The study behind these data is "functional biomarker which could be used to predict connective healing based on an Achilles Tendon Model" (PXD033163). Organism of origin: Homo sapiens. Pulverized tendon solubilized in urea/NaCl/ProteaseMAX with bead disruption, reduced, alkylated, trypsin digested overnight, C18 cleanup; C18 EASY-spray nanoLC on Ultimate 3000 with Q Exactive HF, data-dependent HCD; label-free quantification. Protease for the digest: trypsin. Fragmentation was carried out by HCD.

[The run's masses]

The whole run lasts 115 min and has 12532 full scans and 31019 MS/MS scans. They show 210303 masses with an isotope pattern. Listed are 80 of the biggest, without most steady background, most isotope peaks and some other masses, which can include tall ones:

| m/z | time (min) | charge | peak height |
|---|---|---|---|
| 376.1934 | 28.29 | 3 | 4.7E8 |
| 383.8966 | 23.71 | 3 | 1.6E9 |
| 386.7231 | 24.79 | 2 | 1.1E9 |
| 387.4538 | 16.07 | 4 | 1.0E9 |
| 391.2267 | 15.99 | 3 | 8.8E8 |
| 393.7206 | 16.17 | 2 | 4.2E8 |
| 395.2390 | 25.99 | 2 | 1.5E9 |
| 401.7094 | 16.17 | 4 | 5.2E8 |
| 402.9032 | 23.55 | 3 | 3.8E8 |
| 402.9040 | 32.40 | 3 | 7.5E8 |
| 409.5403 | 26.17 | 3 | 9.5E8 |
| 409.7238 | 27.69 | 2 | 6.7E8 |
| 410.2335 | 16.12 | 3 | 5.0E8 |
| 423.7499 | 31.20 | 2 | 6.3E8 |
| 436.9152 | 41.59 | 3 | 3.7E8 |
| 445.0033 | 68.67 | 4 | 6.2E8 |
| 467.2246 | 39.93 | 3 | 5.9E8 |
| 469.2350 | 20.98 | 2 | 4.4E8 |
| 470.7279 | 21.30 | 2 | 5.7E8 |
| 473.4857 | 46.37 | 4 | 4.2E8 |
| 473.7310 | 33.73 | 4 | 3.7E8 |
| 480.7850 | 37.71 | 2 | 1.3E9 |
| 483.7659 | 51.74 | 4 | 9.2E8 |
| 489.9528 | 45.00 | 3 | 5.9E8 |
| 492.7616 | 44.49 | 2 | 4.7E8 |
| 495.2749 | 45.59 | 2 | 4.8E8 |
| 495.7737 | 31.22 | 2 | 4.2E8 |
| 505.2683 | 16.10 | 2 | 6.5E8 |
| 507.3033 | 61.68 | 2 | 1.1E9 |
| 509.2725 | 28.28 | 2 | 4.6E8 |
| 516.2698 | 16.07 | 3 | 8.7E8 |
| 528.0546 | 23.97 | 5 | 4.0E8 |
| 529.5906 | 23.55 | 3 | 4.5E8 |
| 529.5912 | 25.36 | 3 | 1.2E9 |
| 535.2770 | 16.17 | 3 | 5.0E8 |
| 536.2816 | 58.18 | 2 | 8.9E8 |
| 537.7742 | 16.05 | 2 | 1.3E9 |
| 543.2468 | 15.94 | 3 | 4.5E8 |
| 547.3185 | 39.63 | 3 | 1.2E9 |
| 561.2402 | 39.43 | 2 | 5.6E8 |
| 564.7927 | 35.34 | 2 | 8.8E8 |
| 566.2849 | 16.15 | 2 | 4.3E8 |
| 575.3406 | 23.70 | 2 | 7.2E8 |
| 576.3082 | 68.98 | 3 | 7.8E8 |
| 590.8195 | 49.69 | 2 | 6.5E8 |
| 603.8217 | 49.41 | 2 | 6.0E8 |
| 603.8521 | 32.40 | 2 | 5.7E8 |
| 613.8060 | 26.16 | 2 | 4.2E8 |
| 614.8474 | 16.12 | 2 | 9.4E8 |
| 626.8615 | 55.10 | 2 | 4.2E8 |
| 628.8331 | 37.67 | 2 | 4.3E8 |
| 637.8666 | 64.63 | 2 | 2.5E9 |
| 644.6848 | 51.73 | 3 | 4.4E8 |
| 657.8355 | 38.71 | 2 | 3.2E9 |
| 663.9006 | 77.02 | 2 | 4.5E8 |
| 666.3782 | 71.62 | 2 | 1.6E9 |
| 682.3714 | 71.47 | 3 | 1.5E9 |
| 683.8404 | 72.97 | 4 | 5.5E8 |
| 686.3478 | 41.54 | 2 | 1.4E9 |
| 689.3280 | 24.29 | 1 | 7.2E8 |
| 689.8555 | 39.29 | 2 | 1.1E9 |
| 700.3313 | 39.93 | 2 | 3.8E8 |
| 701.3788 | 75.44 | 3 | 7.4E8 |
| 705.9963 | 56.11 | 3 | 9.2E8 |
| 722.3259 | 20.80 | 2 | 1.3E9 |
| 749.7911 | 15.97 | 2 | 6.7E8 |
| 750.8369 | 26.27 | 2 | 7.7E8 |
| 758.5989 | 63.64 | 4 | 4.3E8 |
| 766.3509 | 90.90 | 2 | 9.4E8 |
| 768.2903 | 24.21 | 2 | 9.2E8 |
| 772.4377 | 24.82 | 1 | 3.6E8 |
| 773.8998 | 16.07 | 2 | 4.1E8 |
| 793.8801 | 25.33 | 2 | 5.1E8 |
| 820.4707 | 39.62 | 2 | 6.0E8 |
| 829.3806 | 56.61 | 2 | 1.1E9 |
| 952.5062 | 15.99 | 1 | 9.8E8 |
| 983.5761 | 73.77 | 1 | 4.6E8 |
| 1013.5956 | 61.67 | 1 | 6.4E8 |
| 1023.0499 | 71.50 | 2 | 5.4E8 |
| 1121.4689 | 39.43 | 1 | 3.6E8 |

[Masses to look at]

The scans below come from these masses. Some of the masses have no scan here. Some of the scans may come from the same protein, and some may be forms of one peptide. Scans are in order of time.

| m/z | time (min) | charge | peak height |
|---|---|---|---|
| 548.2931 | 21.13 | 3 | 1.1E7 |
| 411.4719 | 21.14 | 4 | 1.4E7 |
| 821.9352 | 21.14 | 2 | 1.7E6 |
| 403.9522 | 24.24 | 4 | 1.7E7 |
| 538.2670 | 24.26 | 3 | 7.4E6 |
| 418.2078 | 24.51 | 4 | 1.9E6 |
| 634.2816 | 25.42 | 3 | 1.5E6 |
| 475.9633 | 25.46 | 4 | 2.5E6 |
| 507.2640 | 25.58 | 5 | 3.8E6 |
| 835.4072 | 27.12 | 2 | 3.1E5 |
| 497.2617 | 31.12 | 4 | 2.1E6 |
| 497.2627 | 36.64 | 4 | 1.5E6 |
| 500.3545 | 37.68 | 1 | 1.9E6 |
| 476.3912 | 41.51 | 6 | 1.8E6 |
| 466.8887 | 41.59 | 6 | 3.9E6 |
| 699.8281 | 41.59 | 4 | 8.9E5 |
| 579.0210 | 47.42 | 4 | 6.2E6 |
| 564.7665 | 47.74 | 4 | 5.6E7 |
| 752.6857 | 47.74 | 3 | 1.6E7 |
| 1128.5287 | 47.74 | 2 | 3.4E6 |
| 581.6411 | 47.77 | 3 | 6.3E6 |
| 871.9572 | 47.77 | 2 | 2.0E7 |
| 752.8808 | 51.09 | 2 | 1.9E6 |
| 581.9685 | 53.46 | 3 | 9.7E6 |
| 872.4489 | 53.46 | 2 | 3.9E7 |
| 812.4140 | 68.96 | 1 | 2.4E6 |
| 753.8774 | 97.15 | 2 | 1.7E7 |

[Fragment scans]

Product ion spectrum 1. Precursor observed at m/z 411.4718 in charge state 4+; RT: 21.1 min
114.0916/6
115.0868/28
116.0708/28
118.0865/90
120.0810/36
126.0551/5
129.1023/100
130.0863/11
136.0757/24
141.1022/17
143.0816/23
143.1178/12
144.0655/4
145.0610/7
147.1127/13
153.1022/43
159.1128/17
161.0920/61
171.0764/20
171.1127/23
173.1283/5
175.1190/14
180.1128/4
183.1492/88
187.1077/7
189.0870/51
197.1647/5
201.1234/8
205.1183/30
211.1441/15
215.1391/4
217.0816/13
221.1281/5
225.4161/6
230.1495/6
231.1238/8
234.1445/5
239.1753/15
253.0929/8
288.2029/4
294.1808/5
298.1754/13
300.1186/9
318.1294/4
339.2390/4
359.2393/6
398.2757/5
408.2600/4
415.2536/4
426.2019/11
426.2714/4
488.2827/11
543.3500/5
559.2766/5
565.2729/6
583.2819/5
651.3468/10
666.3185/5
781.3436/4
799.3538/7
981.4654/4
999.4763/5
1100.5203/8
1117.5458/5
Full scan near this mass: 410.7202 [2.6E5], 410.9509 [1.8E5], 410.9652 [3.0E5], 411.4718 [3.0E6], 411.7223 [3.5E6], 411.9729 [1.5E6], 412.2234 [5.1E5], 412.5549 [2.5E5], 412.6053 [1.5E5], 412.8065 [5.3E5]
Peak identities: 118.0865 is y1 +V | 205.1183 is y2 +S | 415.2536 is y4 +PI | 543.3500 is y5 +K | 189.0870 is b2 +TS | 318.1294 is b3 +E | 799.3538 is b7 | 1100.5203 is b10 +TSL | 187.1077 is y2-H2O | 171.0764 is b2-H2O | 300.1186 is b3-H2O | 666.3185 is b6-H2O | 781.3436 is b7-H2O | 161.0920 is a2 | 298.1754 is internal PIS | 339.2390 is internal LKP | 426.2714 is internal SLKP
Best hit: TSETKHDTSLKPISV
Confidence in the match: 99%
Protein: Carbonic anhydrase 1 (CA1, P00915)

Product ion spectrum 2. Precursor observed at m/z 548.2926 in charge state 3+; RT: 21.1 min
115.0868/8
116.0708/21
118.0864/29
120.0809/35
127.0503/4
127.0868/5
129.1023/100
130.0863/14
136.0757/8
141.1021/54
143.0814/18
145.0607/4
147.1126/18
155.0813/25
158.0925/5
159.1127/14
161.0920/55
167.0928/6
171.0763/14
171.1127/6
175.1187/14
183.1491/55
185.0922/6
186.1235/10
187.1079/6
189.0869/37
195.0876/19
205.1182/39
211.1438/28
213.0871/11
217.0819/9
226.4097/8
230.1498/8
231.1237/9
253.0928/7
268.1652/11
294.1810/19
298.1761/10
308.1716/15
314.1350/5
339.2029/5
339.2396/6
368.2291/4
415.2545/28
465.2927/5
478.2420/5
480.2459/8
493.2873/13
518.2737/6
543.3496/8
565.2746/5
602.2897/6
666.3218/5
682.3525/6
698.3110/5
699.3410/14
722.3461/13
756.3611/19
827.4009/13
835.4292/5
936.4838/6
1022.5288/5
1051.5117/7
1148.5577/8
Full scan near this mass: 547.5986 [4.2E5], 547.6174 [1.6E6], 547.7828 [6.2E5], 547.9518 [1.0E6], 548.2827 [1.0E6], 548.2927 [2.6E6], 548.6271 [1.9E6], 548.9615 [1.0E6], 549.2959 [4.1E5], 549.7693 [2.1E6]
The same neutral mass as scan 1, in a different charge state and at about the same time. Shared peaks include that scan's b2, y1, y2, y4 and y5.
Peak identities: 118.0864 is y1 +V | 205.1182 is y2 +S | 415.2545 is y4 +PI | 543.3496 is y5 +K | 189.0869 is b2 +TS | 187.1079 is y2-H2O | 171.0763 is b2-H2O | 666.3218 is b6-H2O | 161.0920 is a2 | 298.1761 is internal PIS | 339.2396 is internal LKP
Best hit: TSETKHDTSLKPISV
Confidence in the match: 85%
Protein: Carbonic anhydrase 1 (CA1, P00915)

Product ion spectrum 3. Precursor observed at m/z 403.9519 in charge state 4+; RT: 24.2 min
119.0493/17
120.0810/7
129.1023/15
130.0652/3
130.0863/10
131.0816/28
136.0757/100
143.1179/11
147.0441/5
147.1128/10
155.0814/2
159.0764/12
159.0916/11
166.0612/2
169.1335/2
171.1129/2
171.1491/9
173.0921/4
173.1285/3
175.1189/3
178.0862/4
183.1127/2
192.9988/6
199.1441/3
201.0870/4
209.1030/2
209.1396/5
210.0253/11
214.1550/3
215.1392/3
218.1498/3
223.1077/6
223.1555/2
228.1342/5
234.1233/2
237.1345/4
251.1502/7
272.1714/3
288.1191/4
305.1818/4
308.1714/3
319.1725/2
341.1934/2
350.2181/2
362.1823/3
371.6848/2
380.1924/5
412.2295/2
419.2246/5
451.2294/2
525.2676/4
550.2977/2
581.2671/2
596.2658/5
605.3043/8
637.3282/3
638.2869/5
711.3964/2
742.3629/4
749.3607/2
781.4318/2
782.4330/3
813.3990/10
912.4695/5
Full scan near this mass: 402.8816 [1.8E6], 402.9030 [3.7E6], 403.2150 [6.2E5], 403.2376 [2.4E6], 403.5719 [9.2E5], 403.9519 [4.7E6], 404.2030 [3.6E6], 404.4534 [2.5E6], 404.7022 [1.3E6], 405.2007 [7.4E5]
Peak identities: 147.1128 is y1 +K | 218.1498 is y2 +A | 305.1818 is y3 +S | 419.2246 is y4 +N | 605.3043 is y5 +W | 742.3629 is y6 +H | 371.6848 is y6^2 | 813.3990 is y7 +A | 912.4695 is y8 +V | 525.2676 is y9^2 +H | 129.1023 is y1-H2O | 130.0863 is y1-NH3 | 637.3282 is y11-H2O^2 | 223.1077 is a2 | 131.0816 is internal SA-CO | 143.1179 is internal VA-CO | 159.0764 is internal SA | 171.1129 is internal VA | 173.0921 is internal AE-CO | 201.0870 is internal AE | 209.1030 is internal AH | 209.1396 is internal HV-CO | 223.1555 is internal LH-CO | 237.1345 is internal HV | 251.1502 is internal LH | 288.1191 is internal SAE | 308.1714 is internal HVA | 350.2181 is internal LHV | 362.1823 is internal ELH-H2O | 380.1924 is internal ELH | 451.2294 is internal AELH | 136.0757 is Imm-Y | 159.0916 is Imm-W
Best hit: YSAELHVAHWNSAK
Confidence in the match: 99%
Protein: Carbonic anhydrase 1 (CA1, P00915)

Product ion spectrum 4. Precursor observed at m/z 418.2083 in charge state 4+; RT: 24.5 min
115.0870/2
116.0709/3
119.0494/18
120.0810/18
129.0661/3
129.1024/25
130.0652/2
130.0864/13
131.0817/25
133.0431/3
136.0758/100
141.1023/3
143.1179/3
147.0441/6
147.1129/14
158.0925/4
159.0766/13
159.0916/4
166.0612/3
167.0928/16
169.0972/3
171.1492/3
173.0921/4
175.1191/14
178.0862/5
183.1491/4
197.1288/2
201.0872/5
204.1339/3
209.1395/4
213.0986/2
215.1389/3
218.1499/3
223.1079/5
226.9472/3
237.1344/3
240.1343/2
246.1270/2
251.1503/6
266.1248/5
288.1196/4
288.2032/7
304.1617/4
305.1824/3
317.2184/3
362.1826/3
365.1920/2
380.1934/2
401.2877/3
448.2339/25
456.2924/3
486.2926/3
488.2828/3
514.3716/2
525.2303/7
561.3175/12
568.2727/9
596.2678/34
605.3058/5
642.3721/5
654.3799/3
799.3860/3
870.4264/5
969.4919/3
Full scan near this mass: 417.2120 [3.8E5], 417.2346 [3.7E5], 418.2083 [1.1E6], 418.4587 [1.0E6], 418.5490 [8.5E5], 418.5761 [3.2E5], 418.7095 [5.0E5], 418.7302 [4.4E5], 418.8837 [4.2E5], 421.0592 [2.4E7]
Compared with scan 3, the neutral mass is about 57.03 Da heavier. The peaks in common include scan 3's y1, y2, y3 and y5. Moved by the same mass: scan 3's y6 to 799.3860, y7 to 870.4264, y8 to 969.4919.
Peak identities: 147.1129 is y1 +K | 218.1499 is y2 +A | 305.1824 is y3 +S | 605.3058 is y5 +WN | 799.3860 is y6 +H[+57.0215] | 870.4264 is y7 +A | 969.4919 is y8 +V | 129.1024 is y1-H2O | 130.0864 is y1-NH3 | 223.1079 is a2 | 288.1196 is internal SAE | 362.1826 is internal ELH-H2O | 365.1920 is internal VAH[+57.0215] | 380.1934 is internal ELH | 136.0758 is Imm-Y | 159.0916 is Imm-W
Best hit: YSAELHVAH[+57.0215]WNSAK
Confidence in the match: 75%
Protein: Carbonic anhydrase 1 (CA1, P00915), if the peptide is right

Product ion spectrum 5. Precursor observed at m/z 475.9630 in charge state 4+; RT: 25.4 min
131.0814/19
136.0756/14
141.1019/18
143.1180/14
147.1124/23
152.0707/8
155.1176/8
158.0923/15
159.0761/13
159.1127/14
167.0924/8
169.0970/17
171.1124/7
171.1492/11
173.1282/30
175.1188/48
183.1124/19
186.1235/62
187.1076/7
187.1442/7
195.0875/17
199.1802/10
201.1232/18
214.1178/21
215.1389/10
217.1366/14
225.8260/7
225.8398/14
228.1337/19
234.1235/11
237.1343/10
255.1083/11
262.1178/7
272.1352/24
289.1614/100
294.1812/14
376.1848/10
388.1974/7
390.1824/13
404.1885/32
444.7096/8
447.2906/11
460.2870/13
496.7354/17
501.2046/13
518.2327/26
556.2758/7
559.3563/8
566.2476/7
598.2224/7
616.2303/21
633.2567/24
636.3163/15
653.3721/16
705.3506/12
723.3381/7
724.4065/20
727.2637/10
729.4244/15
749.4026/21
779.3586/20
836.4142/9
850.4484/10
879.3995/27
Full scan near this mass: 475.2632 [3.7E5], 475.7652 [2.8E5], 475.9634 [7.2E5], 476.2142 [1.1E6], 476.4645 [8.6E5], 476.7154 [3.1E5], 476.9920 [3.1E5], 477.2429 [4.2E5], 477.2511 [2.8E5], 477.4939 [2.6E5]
Peak identities: 175.1188 is y1 +R | 289.1614 is y2 +N | 404.1885 is y3 +D | 518.2327 is y4 +N | 633.2567 is y5 +D | 214.1178 is b2 +NV | 779.3586 is b7 | 390.1824 is b7^2 | 496.7354 is b9^2 +VN | 158.0923 is y1-NH3 | 272.1352 is y2-NH3 | 501.2046 is y4-NH3 | 616.2303 is y5-NH3 | 186.1235 is a2 | 167.0924 is internal GH-CO | 195.0875 is internal GH | 234.1235 is internal NF-CO | 237.1343 is internal HV | 262.1178 is internal NF
Best hit: NVGHSFHVNFEDNDNR
Confidence in the match: 99%
Protein: Carbonic anhydrase 1 (CA1, P00915)

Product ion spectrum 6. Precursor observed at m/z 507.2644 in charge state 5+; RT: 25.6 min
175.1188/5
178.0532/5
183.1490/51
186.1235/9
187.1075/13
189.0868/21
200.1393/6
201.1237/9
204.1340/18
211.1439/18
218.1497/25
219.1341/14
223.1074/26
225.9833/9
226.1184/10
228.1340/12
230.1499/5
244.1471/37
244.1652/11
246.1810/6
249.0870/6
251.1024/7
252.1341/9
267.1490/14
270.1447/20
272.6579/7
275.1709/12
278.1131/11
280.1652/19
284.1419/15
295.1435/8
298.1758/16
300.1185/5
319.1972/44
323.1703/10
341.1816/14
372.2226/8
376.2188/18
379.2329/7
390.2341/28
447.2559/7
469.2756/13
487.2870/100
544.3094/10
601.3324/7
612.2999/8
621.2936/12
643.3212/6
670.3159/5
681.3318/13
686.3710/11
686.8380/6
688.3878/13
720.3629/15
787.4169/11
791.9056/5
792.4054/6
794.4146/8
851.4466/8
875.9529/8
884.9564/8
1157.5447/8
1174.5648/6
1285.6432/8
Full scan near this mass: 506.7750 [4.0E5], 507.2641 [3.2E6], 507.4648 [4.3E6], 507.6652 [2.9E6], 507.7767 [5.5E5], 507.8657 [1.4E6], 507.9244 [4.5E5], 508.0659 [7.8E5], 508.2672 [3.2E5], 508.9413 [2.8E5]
Peak identities: 218.1497 is y2 +AK | 319.1972 is y3 +T | 390.2341 is y4 +A | 487.2870 is y5 +P | 244.1471 is y5^2 | 601.3324 is y6 +N | 688.3878 is y13^2 | 189.0868 is b2 +TS | 1157.5447 is b10 | 1285.6432 is b11 +K | 643.3212 is b11^2 | 791.9056 is b14^2 +PIS | 884.9564 is b16^2 +VS | 200.1393 is y2-H2O | 201.1237 is y2-NH3 | 372.2226 is y4-H2O | 187.1075 is y4-NH3^2 | 469.2756 is y5-H2O | 300.1185 is b3-H2O | 875.9529 is b16-H2O^2 | 183.1490 is internal PI-CO | 211.1439 is internal PI | 223.1074 is internal SY-CO | 230.1499 is internal TK | 251.1024 is internal SY | 252.1341 is internal PAT-H2O | 270.1447 is internal PAT | 278.1131 is internal YN | 280.1652 is internal PIS-H2O | 298.1758 is internal PIS | 341.1816 is internal PATA | 792.4054 is b14^2 M+1
Best hit: TSETKH[+57.0215]DTSLKPISVSYNPATAK
Confidence in the match: 20%
Other candidates: TSETK[+57.0215]HDTSLKPISVSYNPATAK (confidence 10%)
The doubt is over which residue is modified.
Protein: Carbonic anhydrase 1 (CA1, P00915), if the peptide is right

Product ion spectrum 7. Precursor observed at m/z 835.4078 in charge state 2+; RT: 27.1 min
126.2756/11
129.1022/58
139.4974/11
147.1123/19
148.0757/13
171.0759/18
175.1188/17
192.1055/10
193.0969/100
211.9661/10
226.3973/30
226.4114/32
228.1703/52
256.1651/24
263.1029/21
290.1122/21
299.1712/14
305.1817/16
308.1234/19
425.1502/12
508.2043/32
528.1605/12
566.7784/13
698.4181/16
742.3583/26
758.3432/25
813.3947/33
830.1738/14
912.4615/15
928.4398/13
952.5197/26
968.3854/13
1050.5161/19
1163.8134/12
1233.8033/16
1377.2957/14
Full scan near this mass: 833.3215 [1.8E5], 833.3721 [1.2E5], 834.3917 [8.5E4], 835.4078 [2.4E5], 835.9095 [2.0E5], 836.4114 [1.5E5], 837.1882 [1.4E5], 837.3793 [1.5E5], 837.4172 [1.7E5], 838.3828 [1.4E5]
Compared with scan 3, this peptide measures about 57.02 Da heavier. Recurring here: that scan's y1, y3, y6, y7 and y8.
Peak identities: 147.1123 is y1 +K | 305.1817 is y3 +SA | 742.3583 is y6 +HWN | 813.3947 is y7 +A | 912.4615 is y8 +V | 308.1234 is b2 +[+57.0215]-YS | 508.2043 is b4 +AE | 758.3432 is b6 +LH | 928.4398 is b8 +VA | 129.1022 is y1-H2O | 290.1122 is b2-H2O | 193.0969 is a1
Best hit: [+57.0215]-YSAELHVAHWNSAK
Confidence in the match: 75%
Protein: Carbonic anhydrase 1 (CA1, P00915), if the peptide is right

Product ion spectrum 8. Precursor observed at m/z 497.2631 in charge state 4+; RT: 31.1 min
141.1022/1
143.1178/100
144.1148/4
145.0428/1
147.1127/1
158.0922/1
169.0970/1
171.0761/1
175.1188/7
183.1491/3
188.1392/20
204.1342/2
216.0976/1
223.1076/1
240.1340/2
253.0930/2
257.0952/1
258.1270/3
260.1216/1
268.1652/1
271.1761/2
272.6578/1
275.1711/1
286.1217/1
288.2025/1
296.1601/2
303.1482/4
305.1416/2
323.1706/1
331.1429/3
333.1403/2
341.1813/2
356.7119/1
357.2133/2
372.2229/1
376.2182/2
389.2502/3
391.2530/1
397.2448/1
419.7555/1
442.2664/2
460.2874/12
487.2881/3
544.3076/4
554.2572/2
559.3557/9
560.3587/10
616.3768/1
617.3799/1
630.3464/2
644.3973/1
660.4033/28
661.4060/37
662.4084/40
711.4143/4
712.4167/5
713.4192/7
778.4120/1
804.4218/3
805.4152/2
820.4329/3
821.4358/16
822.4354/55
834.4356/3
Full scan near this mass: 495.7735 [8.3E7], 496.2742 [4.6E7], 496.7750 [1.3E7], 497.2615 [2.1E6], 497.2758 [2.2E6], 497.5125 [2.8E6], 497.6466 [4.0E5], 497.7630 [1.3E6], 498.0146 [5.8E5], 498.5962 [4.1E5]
Peak identities: none made
Best hit: unknown

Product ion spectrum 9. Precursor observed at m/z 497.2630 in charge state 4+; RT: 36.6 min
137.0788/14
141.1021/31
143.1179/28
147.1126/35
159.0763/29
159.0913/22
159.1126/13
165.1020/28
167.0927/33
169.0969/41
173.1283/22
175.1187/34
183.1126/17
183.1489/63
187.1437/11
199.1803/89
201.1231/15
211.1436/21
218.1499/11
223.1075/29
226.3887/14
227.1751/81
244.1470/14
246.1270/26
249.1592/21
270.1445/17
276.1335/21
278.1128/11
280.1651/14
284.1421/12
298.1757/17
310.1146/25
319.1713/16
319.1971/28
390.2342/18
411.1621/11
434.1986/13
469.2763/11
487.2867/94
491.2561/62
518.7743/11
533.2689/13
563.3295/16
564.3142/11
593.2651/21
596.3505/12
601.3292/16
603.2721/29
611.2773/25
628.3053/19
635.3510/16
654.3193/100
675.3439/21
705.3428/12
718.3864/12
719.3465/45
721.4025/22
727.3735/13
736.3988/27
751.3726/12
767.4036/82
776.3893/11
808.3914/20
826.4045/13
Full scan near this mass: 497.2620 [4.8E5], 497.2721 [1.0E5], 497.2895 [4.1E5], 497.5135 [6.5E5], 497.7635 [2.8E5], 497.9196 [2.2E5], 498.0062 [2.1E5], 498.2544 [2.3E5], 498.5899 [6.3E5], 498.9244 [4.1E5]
Peak identities: 147.1126 is y1 +K | 218.1499 is y2 +A | 319.1971 is y3 +T | 390.2342 is y4 +A | 487.2867 is y5 +P | 244.1470 is y5^2 | 601.3292 is y6 +N | 310.1146 is b2 +[+57.0215]-HD | 411.1621 is b3 +T | 611.2773 is b5 +SL | 518.7743 is b9^2 | 201.1231 is y2-NH3 | 469.2763 is y5-H2O | 593.2651 is b5-H2O | 167.0927 is a1 | 270.1445 is internal PAT | 280.1651 is internal PIS-H2O | 298.1757 is internal PIS
Best hit: [+57.0215]-HDTSLKPISVSYNPATAK
Confidence in the match: 60%
Other candidates: H[+57.0215]DTSLKPISVSYNPATAK (confidence 10%)
The doubt is over which residue is modified.
Protein: Carbonic anhydrase 1 (CA1, P00915), if the peptide is right

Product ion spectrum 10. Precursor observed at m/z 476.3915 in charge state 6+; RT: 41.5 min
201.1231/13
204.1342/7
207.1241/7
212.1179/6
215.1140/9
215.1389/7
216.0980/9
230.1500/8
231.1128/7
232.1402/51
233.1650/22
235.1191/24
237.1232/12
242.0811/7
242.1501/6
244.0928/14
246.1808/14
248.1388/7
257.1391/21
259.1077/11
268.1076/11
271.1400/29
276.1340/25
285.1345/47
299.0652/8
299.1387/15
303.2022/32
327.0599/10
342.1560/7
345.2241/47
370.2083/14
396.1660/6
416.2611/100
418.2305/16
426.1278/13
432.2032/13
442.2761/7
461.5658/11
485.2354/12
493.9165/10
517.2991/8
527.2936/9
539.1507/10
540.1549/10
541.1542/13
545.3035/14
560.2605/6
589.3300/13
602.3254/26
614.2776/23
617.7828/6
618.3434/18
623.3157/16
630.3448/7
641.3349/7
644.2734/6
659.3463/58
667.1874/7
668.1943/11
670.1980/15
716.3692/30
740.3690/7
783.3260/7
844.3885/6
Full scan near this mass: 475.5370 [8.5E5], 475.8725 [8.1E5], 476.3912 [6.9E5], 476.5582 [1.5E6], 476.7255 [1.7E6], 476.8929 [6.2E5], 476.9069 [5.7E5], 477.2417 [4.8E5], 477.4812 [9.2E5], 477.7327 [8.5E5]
Peak identities: 246.1808 is y2 +VK | 303.2022 is y3 +G | 418.2305 is y4 +D | 517.2991 is y5 +V | 618.3434 is y6 +T | 432.2032 is y12^3
Best hit: [+57.0215]-LFQFHFHWGSTNEHGSEHTVDGVK
Confidence in the match: 10%
Other candidates: LFQFHFHWGSTNEHGSEH[+57.0215]TVDGVK (confidence 10%); LFQFHFHWGSTNEH[+57.0215]GSEHTVDGVK (confidence 5%); LFQFH[+57.0215]FHWGSTNEHGSEHTVDGVK (confidence 5%)
The doubt is over which residue is modified.
Protein: Carbonic anhydrase 1 (CA1, P00915), if the peptide is right

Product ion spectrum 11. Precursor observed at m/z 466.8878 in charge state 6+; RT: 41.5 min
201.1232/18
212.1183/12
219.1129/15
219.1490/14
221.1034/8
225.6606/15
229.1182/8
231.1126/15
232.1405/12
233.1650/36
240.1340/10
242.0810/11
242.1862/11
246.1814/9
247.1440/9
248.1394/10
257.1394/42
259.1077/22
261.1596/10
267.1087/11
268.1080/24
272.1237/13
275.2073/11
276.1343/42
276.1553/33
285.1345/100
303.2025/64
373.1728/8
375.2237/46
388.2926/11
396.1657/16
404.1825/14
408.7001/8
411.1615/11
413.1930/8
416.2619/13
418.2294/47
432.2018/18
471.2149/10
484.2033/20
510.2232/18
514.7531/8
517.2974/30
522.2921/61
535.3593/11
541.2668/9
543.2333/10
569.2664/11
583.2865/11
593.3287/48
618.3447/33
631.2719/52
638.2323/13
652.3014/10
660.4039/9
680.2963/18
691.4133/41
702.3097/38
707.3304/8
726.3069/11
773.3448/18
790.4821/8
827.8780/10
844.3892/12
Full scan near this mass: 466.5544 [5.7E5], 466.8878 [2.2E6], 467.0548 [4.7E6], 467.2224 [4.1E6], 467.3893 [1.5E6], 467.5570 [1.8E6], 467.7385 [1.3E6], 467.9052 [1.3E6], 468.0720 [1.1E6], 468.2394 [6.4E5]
Peak identities: 246.1814 is y2 +VK | 303.2025 is y3 +G | 418.2294 is y4 +D | 517.2974 is y5 +V | 618.3447 is y6 +T | 514.7531 is y10^2 | 583.2865 is y11^2 +H | 432.2018 is y12^3 +E | 261.1596 is b2 +LF | 233.1650 is a2 | 272.1237 is internal VDG | 373.1728 is internal TVDG | 411.1615 is internal EHGS | 413.1930 is internal QFH | 471.2149 is internal FHW
Best hit: LFQFHFHWGSTNEHGSEHTVDGVK
Confidence in the match: 90%
Protein: Carbonic anhydrase 1 (CA1, P00915)

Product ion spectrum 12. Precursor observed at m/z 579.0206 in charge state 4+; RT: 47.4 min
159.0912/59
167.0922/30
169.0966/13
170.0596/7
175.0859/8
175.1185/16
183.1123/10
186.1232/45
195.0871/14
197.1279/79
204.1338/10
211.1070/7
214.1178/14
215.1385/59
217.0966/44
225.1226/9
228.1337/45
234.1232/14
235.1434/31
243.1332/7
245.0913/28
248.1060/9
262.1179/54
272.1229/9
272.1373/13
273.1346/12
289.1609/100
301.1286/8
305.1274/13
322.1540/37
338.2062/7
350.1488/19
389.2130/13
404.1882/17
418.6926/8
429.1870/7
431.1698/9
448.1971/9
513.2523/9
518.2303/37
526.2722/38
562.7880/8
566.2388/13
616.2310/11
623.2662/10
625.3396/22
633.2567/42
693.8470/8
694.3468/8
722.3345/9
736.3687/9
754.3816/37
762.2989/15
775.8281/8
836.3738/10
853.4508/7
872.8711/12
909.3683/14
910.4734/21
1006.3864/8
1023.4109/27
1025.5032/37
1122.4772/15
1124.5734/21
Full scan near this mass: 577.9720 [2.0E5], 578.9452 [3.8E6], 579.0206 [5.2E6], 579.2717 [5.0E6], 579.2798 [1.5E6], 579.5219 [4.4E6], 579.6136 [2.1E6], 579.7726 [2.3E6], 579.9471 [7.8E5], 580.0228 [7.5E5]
Against scan 5, this peptide measures about 412.23 Da heavier. Shared peaks include scan 5's y1, y2, y3, y4 and y5.
Peak identities: 175.1185 is y1 +R | 289.1609 is y2 +N | 404.1882 is y3 +D | 518.2303 is y4 +N | 633.2567 is y5 +D | 762.2989 is y6 +E | 909.3683 is y7 +F | 1023.4109 is y8 +N | 1122.4772 is y9 +V | 775.8281 is y12^2 +SFH[+57.0215] | 872.8711 is y14^2 +GH | 243.1332 is b2 +EI | 272.1373 is y2-NH3 | 616.2310 is y5-NH3 | 1006.3864 is y8-NH3 | 225.1226 is b2-H2O | 338.2062 is b3-H2O | 693.8470 is b12-H2O^2 | 215.1385 is a2 | 429.1870 is internal SFH[+57.0215] | 694.3468 is b12-H2O^2 M+1
Best hit: EIINVGHSFH[+57.0215]VNFEDNDNR
Confidence in the match: 55%
Other candidates: EIINVGH[+57.0215]SFHVNFEDNDNR (confidence 15%)
The doubt is over which residue is modified.
Protein: Carbonic anhydrase 1 (CA1, P00915), if the peptide is right

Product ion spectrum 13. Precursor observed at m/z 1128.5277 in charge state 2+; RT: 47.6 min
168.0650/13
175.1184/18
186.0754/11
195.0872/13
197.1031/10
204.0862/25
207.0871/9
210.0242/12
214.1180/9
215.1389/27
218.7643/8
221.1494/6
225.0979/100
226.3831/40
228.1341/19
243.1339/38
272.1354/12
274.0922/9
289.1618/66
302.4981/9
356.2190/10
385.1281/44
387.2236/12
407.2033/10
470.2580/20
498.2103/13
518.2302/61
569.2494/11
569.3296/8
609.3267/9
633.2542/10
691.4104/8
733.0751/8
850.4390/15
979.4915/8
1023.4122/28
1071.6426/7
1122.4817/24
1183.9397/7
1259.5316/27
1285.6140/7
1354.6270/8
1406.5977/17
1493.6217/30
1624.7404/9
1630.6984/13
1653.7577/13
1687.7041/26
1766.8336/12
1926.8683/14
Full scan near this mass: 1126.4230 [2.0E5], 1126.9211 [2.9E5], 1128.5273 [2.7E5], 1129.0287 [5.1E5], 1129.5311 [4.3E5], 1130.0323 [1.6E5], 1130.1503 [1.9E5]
Relative to scan 5, this peptide measures about 355.22 Da heavier. The peaks in common include that scan's y1, y2, y4 and y5. Shifted by that mass: that scan's b2 to 569.3296 (b5 here).
Peak identities: 175.1184 is y1 +R | 289.1618 is y2 +N | 518.2302 is y4 +ND | 633.2542 is y5 +D | 1023.4122 is y8 +NFE | 1122.4817 is y9 +V | 1259.5316 is y10 +H | 1406.5977 is y11 +F | 1493.6217 is y12 +S | 1630.6984 is y13 +H | 1687.7041 is y14 +G | 243.1339 is b2 +EI | 356.2190 is b3 +I | 470.2580 is b4 +N | 569.3296 is b5 +V | 850.4390 is b8 +GHS | 272.1354 is y2-NH3 | 609.3267 is b6-NH3 | 979.4915 is b9-H2O | 215.1389 is a2 | 195.0872 is internal GH | 197.1031 is internal HS-CO | 207.0871 is internal HS-H2O | 214.1180 is internal NV | 225.0979 is internal HS | 228.1341 is internal IN
Best hit: EIINVGHSFHVNFEDNDNR
Confidence in the match: 99%
Protein: Carbonic anhydrase 1 (CA1, P00915)

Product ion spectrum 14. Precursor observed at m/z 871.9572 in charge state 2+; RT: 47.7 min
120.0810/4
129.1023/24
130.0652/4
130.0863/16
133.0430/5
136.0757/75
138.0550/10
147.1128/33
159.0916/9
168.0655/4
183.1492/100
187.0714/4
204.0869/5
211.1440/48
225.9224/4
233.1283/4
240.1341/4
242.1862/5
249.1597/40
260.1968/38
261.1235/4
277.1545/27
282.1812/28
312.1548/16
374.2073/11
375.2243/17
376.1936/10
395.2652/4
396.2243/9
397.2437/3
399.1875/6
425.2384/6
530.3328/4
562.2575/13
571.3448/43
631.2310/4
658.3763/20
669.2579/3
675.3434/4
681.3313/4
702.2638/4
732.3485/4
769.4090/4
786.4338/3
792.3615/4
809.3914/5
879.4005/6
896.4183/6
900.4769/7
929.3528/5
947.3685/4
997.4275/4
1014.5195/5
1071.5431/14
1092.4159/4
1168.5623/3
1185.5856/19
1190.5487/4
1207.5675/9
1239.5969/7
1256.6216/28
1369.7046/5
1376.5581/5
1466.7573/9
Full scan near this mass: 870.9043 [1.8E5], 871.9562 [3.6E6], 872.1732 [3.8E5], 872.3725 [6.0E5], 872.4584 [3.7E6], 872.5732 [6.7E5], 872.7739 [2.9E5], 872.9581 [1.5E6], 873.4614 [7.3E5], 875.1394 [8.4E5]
Peak identities: 147.1128 is y1 +K | 260.1968 is y2 +I | 375.2243 is y3 +D | 571.3448 is y5 +PV | 658.3763 is y6 +S | 786.4338 is y7 +Q | 900.4769 is y8 +N | 1014.5195 is y9 +N | 1071.5431 is y10 +G | 1185.5856 is y11 +N | 1256.6216 is y12 +A | 1369.7046 is y13 +I | 1466.7573 is y14 +P | 277.1545 is b2 +LY | 374.2073 is b3 +P | 129.1023 is y1-H2O | 130.0863 is y1-NH3 | 242.1862 is y2-H2O | 769.4090 is y7-NH3 | 1168.5623 is y11-NH3 | 1239.5969 is y12-NH3 | 249.1597 is a2 | 183.1492 is internal PI-CO | 211.1440 is internal PI | 233.1283 is internal YP-CO | 261.1235 is internal YP | 282.1812 is internal PIA | 312.1548 is internal PVD | 396.2243 is internal PIAN | 399.1875 is internal SPVD | 425.2384 is internal PVDI | 136.0757 is Imm-Y
Best hit: LYPIANGNNQSPVDIK
Confidence in the match: 99%
Protein: Carbonic anhydrase 1 (CA1, P00915)

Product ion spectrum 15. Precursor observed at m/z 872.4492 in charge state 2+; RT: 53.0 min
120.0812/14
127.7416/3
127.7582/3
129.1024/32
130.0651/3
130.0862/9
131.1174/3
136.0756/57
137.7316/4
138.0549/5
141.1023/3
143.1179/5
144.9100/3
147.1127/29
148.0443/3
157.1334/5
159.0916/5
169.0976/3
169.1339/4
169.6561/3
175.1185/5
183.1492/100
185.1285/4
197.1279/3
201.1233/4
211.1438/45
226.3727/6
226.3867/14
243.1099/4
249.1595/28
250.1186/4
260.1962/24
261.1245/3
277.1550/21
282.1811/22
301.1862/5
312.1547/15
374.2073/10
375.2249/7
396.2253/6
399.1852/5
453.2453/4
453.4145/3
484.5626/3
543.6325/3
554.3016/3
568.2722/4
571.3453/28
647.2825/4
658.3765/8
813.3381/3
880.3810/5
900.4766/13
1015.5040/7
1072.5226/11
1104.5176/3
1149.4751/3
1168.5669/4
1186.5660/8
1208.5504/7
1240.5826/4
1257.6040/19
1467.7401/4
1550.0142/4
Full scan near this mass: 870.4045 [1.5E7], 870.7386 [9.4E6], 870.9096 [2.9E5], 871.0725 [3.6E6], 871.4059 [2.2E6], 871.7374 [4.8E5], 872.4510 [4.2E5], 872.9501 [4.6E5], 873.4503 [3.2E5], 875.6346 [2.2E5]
Against scan 14, the neutral mass is about 0.98 Da heavier. Shared peaks include scan 14's b2, b3, y1, y2, y3, y5, y6 and y8. Shifted by that mass: scan 14's y9 to 1015.5040, y10 to 1072.5226, y11 to 1186.5660, y12 to 1257.6040, y14 to 1467.7401.
Peak identities: 147.1127 is y1 +K | 260.1962 is y2 +I | 375.2249 is y3 +D | 571.3453 is y5 +PV | 658.3765 is y6 +S | 900.4766 is y8 +NQ | 1015.5040 is y9 +N[+0.9840] | 1072.5226 is y10 +G | 1186.5660 is y11 +N | 1257.6040 is y12 +A | 1467.7401 is y14 +PI | 277.1550 is b2 +LY | 374.2073 is b3 +P | 129.1024 is y1-H2O | 130.0862 is y1-NH3 | 1168.5669 is y11-H2O | 1240.5826 is y12-NH3 | 249.1595 is a2 | 157.1334 is internal IA-CO | 169.1339 is internal PV-CO | 183.1492 is internal PI-CO | 185.1285 is internal IA | 197.1279 is internal PV | 211.1438 is internal PI | 243.1099 is internal NQ | 261.1245 is internal YP | 282.1811 is internal PIA | 312.1547 is internal PVD | 396.2253 is internal PIAN | 399.1852 is internal SPVD | 453.2453 is internal PIANG | 568.2722 is internal PIANGN[+0.9840] | 136.0756 is Imm-Y
Best hit: LYPIANGN[+0.9840]NQSPVDIK
Confidence in the match: 95%
Protein: Carbonic anhydrase 1 (CA1, P00915)

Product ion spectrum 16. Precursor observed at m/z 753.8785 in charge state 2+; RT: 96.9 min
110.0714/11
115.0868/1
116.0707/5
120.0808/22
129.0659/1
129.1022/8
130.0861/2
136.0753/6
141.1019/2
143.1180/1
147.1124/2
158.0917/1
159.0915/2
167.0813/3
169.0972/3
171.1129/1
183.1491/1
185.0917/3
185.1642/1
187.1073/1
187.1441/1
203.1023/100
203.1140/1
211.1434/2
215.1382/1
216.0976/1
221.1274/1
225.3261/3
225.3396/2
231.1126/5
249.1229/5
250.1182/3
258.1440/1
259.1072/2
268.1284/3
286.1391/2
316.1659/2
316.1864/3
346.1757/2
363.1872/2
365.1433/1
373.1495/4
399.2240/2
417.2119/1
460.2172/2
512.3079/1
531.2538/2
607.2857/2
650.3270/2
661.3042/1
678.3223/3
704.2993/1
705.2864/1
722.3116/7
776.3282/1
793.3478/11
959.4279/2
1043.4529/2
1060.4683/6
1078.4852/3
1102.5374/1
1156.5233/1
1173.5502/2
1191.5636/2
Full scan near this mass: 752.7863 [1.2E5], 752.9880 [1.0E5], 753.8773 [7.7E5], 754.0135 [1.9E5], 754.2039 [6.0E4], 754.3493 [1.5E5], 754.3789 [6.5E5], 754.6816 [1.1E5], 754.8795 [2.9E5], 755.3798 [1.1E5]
Peak identities: 203.1023 is y2 +PS | 316.1864 is y3 +L | 169.0972 is b2 +AP | 316.1659 is b3 +F | 417.2119 is b4 +T | 531.2538 is b5 +N | 678.3223 is b6 +F | 793.3478 is b7 +D | 1078.4852 is b10 +PST | 1191.5636 is b11 +L | 185.0917 is y2-H2O | 512.3079 is y5-H2O | 661.3042 is b6-NH3 | 776.3282 is b7-NH3 | 959.4279 is b9-H2O | 1060.4683 is b10-H2O | 1173.5502 is b11-H2O | 141.1019 is a2 | 650.3270 is a6 | 183.1491 is internal LP-CO | 187.1441 is internal TL-CO | 211.1434 is internal LP | 215.1382 is internal TL | 216.0976 is internal TN | 221.1274 is internal FT-CO | 231.1126 is internal FT-H2O | 249.1229 is internal FT | 268.1284 is internal PST-H2O | 286.1391 is internal PST | 346.1757 is internal PFT | 399.2240 is internal PSTL | 460.2172 is internal PFTN | 607.2857 is internal PFTNF | 722.3116 is internal PFTNFD | 120.0808 is Imm-F
Best hit: APFTNFDPSTLLPS
Confidence in the match: 99%
Protein: Carbonic anhydrase 1 (CA1, P00915)

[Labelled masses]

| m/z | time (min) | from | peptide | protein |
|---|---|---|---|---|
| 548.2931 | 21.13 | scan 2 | TSETKHDTSLKPISV | CA1 |
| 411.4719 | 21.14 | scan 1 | TSETKHDTSLKPISV | CA1 |
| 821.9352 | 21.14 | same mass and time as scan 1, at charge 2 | TSETKHDTSLKPISV | CA1 |
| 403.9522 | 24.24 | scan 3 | YSAELHVAHWNSAK | CA1 |
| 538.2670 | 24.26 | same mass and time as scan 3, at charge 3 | YSAELHVAHWNSAK | CA1 |
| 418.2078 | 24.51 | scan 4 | YSAELHVAH[+57.0215]WNSAK (uncertain) | CA1, if the peptide is right |
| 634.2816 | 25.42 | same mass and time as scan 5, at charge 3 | NVGHSFHVNFEDNDNR | CA1 |
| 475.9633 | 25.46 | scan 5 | NVGHSFHVNFEDNDNR | CA1 |
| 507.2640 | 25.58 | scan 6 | TSETKH[+57.0215]DTSLKPISVSYNPATAK (only a guess) | CA1, if the peptide is right |
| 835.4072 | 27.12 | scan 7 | [+57.0215]-YSAELHVAHWNSAK (uncertain) | CA1, if the peptide is right |
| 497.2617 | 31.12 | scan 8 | unknown | - |
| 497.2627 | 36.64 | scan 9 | [+57.0215]-HDTSLKPISVSYNPATAK (uncertain) | CA1, if the peptide is right |
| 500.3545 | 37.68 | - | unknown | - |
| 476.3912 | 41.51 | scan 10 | [+57.0215]-LFQFHFHWGSTNEHGSEHTVDGVK (only a guess) | CA1, if the peptide is right |
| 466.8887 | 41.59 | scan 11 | LFQFHFHWGSTNEHGSEHTVDGVK | CA1 |
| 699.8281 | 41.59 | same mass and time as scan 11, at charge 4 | LFQFHFHWGSTNEHGSEHTVDGVK | CA1 |
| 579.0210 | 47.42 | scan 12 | EIINVGHSFH[+57.0215]VNFEDNDNR (uncertain) | CA1, if the peptide is right |
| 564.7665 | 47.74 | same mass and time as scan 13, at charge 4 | EIINVGHSFHVNFEDNDNR | CA1 |
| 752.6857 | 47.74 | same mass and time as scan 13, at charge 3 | EIINVGHSFHVNFEDNDNR | CA1 |
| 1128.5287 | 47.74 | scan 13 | EIINVGHSFHVNFEDNDNR | CA1 |
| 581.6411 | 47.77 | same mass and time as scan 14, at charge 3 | LYPIANGNNQSPVDIK | CA1 |
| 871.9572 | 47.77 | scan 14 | LYPIANGNNQSPVDIK | CA1 |
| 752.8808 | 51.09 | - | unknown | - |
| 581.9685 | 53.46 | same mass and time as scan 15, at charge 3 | LYPIANGN[+0.9840]NQSPVDIK | CA1 |
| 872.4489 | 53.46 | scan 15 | LYPIANGN[+0.9840]NQSPVDIK | CA1 |
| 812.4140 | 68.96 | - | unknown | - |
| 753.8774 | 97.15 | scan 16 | APFTNFDPSTLLPS | CA1 |

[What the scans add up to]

- Scans 1, 2, 3, 5, 11, 13, 14, 15 and 16: 7 peptides of Carbonic anhydrase 1 (CA1, P00915). These scans cover residues 20-50, 59-77, 91-128 and 175-188 of its 261 residues. Scans 4, 6, 7, 9, 10 and 12 may belong here too.